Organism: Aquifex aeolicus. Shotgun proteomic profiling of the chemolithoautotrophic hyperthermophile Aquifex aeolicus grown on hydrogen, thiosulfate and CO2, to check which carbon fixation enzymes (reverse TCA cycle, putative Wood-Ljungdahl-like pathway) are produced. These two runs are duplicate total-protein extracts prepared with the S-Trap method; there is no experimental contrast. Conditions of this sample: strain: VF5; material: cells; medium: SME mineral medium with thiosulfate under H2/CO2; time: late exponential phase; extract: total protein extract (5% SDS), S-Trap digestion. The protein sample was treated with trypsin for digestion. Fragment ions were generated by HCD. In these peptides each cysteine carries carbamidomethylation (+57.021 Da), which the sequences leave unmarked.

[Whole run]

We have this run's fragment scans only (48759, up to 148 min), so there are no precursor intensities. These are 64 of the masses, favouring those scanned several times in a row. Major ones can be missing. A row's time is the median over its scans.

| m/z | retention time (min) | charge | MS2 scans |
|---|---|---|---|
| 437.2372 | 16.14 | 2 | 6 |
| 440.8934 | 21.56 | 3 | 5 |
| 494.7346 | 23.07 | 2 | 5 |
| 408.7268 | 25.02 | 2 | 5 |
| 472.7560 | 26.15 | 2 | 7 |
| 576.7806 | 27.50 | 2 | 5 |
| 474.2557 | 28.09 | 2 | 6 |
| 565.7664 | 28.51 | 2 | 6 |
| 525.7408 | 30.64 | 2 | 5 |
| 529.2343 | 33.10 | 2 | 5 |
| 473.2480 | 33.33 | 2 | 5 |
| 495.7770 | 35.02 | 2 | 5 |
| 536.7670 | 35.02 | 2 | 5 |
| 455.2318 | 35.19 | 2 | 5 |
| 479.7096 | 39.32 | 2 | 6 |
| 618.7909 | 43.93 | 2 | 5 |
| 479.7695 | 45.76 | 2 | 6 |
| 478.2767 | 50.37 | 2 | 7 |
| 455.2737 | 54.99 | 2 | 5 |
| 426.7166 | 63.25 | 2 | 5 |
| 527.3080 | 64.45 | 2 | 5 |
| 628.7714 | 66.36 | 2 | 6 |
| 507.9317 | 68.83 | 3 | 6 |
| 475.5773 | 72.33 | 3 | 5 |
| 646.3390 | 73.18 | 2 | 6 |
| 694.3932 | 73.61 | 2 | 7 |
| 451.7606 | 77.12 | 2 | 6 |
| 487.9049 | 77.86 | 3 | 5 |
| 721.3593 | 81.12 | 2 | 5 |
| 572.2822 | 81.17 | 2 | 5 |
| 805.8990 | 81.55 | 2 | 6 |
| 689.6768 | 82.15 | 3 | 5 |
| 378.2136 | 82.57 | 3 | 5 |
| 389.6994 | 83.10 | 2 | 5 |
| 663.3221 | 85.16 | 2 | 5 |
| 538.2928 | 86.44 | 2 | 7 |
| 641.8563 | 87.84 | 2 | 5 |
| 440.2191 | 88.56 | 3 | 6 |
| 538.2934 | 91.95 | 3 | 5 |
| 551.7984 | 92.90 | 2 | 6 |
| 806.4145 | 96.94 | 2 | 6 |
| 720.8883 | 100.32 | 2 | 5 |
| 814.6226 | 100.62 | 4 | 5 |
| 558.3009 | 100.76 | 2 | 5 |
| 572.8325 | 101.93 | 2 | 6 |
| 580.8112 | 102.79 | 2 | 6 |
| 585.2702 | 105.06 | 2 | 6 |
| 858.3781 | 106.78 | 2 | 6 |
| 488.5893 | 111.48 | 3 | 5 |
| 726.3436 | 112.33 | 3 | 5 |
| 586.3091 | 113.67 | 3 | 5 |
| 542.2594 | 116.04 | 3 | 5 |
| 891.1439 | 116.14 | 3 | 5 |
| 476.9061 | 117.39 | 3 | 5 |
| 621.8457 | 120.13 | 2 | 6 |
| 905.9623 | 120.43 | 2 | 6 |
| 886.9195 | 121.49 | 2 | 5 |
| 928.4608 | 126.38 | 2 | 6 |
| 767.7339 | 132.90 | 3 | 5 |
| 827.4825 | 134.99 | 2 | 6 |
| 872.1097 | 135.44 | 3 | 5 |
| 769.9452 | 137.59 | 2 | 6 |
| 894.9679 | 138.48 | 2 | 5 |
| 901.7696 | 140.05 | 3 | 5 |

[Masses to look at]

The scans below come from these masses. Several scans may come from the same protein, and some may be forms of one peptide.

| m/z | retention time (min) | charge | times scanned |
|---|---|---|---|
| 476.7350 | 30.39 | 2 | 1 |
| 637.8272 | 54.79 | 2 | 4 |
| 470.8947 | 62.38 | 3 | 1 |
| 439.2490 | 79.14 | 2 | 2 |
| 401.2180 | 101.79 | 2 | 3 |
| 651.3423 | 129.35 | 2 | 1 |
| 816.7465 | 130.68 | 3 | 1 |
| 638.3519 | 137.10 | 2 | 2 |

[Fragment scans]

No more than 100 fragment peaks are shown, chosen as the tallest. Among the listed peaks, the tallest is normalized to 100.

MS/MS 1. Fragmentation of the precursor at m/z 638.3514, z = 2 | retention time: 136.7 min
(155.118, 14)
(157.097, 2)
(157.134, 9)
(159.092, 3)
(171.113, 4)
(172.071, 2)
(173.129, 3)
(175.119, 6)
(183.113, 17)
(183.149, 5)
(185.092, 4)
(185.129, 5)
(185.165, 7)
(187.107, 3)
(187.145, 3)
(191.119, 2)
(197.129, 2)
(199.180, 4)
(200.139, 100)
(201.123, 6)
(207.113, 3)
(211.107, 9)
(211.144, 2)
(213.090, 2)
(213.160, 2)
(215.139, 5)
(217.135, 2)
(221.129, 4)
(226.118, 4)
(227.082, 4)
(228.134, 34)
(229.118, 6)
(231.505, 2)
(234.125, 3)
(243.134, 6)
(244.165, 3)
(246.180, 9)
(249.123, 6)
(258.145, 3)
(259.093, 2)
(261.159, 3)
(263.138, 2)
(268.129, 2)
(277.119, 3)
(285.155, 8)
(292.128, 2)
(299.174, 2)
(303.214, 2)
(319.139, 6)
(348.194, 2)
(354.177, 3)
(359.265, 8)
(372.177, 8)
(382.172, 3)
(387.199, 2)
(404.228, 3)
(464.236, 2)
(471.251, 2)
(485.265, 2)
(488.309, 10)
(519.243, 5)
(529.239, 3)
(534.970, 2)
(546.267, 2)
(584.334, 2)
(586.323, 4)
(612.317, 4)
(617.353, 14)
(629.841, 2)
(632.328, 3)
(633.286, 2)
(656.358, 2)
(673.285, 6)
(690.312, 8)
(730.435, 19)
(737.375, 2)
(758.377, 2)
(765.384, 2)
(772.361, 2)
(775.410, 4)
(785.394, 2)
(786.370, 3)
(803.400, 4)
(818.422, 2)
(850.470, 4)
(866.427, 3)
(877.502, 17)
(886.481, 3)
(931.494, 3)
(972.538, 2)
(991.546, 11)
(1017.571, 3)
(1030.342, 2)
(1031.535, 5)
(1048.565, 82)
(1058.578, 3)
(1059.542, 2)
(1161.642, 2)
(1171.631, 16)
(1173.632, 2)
Fragment annotation:
  246.180 y2 +VK
  359.265 y3 +I
  488.309 y4 +E
  617.353 y5 +E
  730.435 y6 +L
  877.502 y7 +F
  991.546 y8 +N
  1048.565 y9 +G
  1161.642 y10 +L
  228.134 b2 +NL
  285.155 b3 +G
  546.267 b5 +NF
  1031.535 y9-NH3
  211.107 b2-NH3
  268.129 b3-NH3
  382.172 b4-NH3
  529.239 b5-NH3
  200.139 a2
  629.841 parent-NH3++
  171.113 internal LG
  172.071 internal GN
  185.165 internal IV-CO
  213.160 internal IV
  215.139 internal LE-CO
  243.134 internal LE
  259.093 internal EE
  261.159 internal FL
  319.139 internal GNF
  372.177 internal LEE
  519.243 internal FLEE
Top candidate: NLGNFLEEIVK (0.99)

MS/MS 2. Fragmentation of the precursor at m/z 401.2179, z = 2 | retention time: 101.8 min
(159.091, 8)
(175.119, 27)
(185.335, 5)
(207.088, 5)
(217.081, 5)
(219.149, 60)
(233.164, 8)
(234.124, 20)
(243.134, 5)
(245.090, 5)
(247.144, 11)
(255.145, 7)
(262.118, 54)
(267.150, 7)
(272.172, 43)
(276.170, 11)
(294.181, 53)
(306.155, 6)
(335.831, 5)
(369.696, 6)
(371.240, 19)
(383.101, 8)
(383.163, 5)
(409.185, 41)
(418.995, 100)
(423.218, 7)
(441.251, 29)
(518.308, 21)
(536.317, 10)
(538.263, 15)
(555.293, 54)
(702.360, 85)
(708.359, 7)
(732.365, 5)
Fragment annotation:
  555.293 y5
  702.360 y6 +F
  247.144 b2 +VF
  538.263 y5-NH3
  219.149 a2
  262.118 internal FGG
  409.185 internal FFGG
Top candidate: VFFFGGK (0.25) or something else (0.75)

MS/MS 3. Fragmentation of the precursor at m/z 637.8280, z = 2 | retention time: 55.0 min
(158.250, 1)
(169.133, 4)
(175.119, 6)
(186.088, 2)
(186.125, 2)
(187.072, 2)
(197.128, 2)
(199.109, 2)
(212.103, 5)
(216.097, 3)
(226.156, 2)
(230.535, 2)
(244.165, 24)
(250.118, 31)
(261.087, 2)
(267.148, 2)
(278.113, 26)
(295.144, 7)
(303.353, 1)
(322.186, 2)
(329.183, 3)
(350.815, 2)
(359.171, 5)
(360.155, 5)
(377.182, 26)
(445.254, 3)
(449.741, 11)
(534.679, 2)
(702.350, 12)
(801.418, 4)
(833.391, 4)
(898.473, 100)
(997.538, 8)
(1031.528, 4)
Fragment annotation:
  175.119 y1 +R
  833.391 y7
  216.097 b3 +SGA
  329.183 b4 +L
Top candidate: SGALITADYAHR (0.65) or something else (0.35)

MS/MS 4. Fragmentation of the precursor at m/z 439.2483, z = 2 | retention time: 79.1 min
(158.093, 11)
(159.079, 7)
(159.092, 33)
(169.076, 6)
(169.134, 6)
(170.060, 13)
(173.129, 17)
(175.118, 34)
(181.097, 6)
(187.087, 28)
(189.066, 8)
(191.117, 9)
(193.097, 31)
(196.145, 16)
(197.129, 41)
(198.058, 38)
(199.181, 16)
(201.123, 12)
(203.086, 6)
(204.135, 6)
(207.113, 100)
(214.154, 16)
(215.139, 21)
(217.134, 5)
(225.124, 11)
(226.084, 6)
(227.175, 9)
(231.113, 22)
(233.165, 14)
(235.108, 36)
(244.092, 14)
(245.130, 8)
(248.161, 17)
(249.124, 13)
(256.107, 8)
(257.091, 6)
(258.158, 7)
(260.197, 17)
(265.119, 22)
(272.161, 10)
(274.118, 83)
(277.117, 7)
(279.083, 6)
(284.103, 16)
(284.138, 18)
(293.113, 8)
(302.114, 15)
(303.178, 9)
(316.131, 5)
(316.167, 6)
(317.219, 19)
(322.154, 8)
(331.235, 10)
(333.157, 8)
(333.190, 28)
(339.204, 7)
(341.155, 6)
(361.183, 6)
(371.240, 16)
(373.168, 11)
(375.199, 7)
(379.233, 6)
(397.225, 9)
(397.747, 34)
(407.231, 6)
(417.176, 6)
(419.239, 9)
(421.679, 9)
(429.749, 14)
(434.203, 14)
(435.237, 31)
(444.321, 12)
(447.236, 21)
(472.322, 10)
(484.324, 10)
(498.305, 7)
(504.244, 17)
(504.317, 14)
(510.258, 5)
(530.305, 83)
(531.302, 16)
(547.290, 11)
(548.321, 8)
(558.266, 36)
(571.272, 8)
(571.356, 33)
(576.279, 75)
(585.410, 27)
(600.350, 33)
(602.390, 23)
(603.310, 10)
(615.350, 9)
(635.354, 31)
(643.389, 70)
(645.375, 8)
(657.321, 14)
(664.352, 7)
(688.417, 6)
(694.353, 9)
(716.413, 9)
Fragment annotation: nothing assigned
Top candidate: no confident match

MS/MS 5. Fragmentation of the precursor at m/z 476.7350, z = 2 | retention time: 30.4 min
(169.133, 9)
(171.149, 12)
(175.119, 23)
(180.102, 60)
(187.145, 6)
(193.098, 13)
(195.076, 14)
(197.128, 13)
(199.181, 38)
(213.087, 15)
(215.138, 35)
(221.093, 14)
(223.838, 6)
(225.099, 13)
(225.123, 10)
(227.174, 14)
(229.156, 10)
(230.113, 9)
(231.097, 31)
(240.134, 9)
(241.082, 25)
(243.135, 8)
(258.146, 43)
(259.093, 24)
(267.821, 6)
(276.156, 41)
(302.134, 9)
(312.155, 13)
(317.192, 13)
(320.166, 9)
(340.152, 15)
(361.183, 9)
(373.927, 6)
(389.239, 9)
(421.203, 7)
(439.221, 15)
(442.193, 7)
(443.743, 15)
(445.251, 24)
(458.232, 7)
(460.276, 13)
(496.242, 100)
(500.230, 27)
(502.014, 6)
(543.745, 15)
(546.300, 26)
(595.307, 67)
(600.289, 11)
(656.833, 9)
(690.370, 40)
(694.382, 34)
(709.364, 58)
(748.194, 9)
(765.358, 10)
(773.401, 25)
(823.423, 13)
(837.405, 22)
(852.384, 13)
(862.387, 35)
Fragment annotation:
  276.156 y2 +EK
  439.221 y3 +Y
  496.242 y4 +G
  595.307 y5 +V
  694.382 y6 +V
  823.423 y7 +E
  259.093 b2 +EE
  258.146 y2-H2O
  421.203 y3-H2O
  241.082 b2-H2O
  340.152 b3-H2O
  231.097 a2
Top candidate: EEVVGYEK (0.99)

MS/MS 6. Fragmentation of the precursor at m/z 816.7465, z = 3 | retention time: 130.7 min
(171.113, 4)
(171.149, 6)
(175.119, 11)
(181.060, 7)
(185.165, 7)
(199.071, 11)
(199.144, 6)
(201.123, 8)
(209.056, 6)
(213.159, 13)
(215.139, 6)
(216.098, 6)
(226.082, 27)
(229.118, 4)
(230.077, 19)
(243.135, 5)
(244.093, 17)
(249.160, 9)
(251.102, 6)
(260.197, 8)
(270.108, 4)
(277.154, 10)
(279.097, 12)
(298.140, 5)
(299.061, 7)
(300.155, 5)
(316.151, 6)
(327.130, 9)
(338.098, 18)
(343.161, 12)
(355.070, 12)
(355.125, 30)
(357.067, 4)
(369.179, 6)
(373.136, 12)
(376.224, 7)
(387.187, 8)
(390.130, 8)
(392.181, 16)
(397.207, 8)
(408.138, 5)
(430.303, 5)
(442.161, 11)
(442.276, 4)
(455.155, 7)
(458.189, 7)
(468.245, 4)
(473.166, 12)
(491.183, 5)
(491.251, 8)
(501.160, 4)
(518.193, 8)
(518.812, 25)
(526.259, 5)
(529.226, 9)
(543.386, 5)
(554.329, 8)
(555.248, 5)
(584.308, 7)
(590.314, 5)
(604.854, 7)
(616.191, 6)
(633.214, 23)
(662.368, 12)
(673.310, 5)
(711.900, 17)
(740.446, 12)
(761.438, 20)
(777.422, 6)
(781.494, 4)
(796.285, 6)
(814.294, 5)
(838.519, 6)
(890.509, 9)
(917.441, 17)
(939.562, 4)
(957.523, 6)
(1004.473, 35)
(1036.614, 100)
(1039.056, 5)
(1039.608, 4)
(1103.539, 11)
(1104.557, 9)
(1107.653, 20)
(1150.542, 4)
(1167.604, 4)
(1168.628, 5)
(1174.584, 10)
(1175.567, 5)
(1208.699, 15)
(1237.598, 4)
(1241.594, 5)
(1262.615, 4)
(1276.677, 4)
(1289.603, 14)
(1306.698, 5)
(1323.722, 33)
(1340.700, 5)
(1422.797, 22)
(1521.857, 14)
Fragment annotation:
  260.197 y2 +LK
  430.303 y4 +GL
  543.386 y5 +L
  781.494 y7 +HT
  838.519 y8 +G
  939.562 y9 +T
  1036.614 y10 +P
  518.812 y10++
  1107.653 y11 +A
  554.329 y11++
  1208.699 y12 +T
  604.854 y12++
  1323.722 y13 +D
  662.368 y13++
  1422.797 y14 +V
  711.900 y14++
  1521.857 y15 +V
  761.438 y15++
  244.093 b2 +EN
  373.136 b3 +E
  814.294 b6 +YDY
  1306.698 y13-NH3
  890.509 y17-H2O++
  226.082 b2-H2O
  355.125 b3-H2O
  518.193 b4-H2O
  633.214 b5-H2O
  796.285 b6-H2O
  216.098 a2
  171.113 internal LG
  171.149 internal VV-CO
  185.165 internal IV-CO
  199.144 internal VV
  213.159 internal IV
  215.139 internal TL
  249.160 internal YI-CO
  251.102 internal YD-CO
  277.154 internal YI
  279.097 internal YD
  298.140 internal VDT-H2O
  316.151 internal VDT
  376.224 internal YIV
  387.187 internal VDTA
  390.130 internal EYD-H2O
  392.181 internal DYI
  408.138 internal EYD
  442.161 internal YDY
  491.251 internal DYIV
  555.248 internal YDYI
Top candidate: ENEYDYIVVDTAPTGHTLGLLK (0.99)
Probably mixed in: NDLDAVSPFFEYSK (2+), giving b2 230.077, b3 343.161, y3 397.207, b4 458.189, b5 529.226, y7 917.441, y8 1004.473, y9 1103.539, y10 1174.584, y11 1289.603

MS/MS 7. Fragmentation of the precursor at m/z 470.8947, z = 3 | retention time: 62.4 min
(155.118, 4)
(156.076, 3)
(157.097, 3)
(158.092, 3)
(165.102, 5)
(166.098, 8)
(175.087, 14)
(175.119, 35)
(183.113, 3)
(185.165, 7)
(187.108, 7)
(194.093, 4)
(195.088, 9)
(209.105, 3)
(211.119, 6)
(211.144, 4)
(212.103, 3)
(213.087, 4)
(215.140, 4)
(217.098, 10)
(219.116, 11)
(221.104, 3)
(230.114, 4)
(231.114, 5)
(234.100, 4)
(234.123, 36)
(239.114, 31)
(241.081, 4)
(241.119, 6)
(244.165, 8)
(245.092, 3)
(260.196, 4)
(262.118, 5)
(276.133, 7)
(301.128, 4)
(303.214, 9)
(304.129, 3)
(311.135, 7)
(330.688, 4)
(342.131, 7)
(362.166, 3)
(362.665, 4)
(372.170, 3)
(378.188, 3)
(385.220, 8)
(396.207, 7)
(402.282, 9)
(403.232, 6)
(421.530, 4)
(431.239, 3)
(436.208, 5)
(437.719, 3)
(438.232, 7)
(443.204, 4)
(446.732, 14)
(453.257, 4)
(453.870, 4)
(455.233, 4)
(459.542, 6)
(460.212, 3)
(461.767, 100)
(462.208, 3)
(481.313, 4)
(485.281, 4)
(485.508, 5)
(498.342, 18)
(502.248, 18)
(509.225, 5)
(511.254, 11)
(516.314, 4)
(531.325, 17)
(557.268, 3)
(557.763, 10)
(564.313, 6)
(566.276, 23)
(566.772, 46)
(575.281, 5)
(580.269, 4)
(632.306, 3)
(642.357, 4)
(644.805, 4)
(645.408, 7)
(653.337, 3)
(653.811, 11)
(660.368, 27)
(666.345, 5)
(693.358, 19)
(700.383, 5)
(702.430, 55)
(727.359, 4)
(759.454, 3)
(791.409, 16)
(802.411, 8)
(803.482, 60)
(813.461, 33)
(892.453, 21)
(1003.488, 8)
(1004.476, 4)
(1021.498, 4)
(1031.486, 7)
Fragment annotation: nothing assigned
Top candidate: none found
Some peaks fit a peptide that may have been co-isolated: HTGFPILR (2+), giving y1 175.119, b2 239.114, b4 443.204, y4 498.342, y5 645.408, b6 653.337, y6 702.430, y7 803.482

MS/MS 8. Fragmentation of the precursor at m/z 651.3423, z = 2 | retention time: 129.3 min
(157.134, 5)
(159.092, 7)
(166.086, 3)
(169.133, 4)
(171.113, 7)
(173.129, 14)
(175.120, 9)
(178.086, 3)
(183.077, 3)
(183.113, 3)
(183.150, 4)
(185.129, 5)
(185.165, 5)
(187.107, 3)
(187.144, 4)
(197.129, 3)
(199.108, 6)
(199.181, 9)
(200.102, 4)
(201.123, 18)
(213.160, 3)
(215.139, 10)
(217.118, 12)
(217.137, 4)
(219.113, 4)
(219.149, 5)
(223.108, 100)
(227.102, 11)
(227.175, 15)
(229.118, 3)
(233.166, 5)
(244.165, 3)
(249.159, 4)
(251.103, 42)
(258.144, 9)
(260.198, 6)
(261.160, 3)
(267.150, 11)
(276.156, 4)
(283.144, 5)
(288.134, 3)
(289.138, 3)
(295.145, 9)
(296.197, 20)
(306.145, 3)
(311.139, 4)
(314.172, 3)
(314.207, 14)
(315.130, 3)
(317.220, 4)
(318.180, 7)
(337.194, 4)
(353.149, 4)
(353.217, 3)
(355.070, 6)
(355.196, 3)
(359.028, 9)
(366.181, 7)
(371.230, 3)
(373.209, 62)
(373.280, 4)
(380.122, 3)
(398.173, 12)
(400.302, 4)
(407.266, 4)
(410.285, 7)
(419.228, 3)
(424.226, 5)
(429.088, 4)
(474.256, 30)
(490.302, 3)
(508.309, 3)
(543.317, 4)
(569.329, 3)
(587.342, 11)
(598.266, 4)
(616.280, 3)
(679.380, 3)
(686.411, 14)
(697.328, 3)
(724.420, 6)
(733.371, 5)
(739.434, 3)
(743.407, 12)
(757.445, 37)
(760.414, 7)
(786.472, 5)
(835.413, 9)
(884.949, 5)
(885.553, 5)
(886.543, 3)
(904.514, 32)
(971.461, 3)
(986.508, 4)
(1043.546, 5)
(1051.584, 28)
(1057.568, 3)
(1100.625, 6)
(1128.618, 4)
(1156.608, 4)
Fragment annotation:
  276.156 y2 +EK
  373.209 y3 +P
  474.256 y4 +T
  587.342 y5 +L
  686.411 y6 +V
  757.445 y7 +A
  904.514 y8 +F
  1051.584 y9 +F
  251.103 b2 +SY
  398.173 b3 +F
  616.280 b5 +FA
  258.144 y2-H2O
  355.196 y3-H2O
  569.329 y5-H2O
  739.434 y7-H2O
  598.266 b5-H2O
  223.108 a2
  171.113 internal AV
  185.165 internal VL-CO
  187.144 internal LT-CO
  197.129 internal LT-H2O
  199.108 internal TP
  213.160 internal VL
  215.139 internal LT
  219.113 internal FA
  227.102 internal PE
  267.150 internal FF-CO
  283.144 internal YF-CO
  295.145 internal FF
  296.197 internal VLT-H2O
  311.139 internal YF
  314.207 internal VLT
  318.180 internal FAV
  366.181 internal FFA
Top candidate: SYFFAVLTPEK (0.99)

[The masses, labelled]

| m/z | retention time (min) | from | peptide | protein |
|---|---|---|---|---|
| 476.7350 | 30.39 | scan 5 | EEVVGYEK | arsA2 |
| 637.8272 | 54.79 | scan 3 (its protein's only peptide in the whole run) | SGALITADYAHR (uncertain) | Smf/DprA SLOG domain-containing protein (O67250), if the peptide is right (rests on one peptide) |
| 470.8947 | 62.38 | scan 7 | unassigned | - |
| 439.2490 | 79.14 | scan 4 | unassigned | - |
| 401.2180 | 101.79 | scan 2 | VFFFGGK (only a guess) | arsA2, if the peptide is right |
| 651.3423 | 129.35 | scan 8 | SYFFAVLTPEK | arsA2 |
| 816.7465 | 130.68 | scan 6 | ENEYDYIVVDTAPTGHTLGLLK | arsA2 |
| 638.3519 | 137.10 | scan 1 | NLGNFLEEIVK | arsA2 |

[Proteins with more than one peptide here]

- Scans 1, 5, 6 and 8: 4 peptides of Putative arsenical pump-driving ATPase 2 (arsA2, O66674). These scans cover residues 125-146, 150-160, 202-212 and 281-288 of its 299 residues. Scan 2 may belong here too.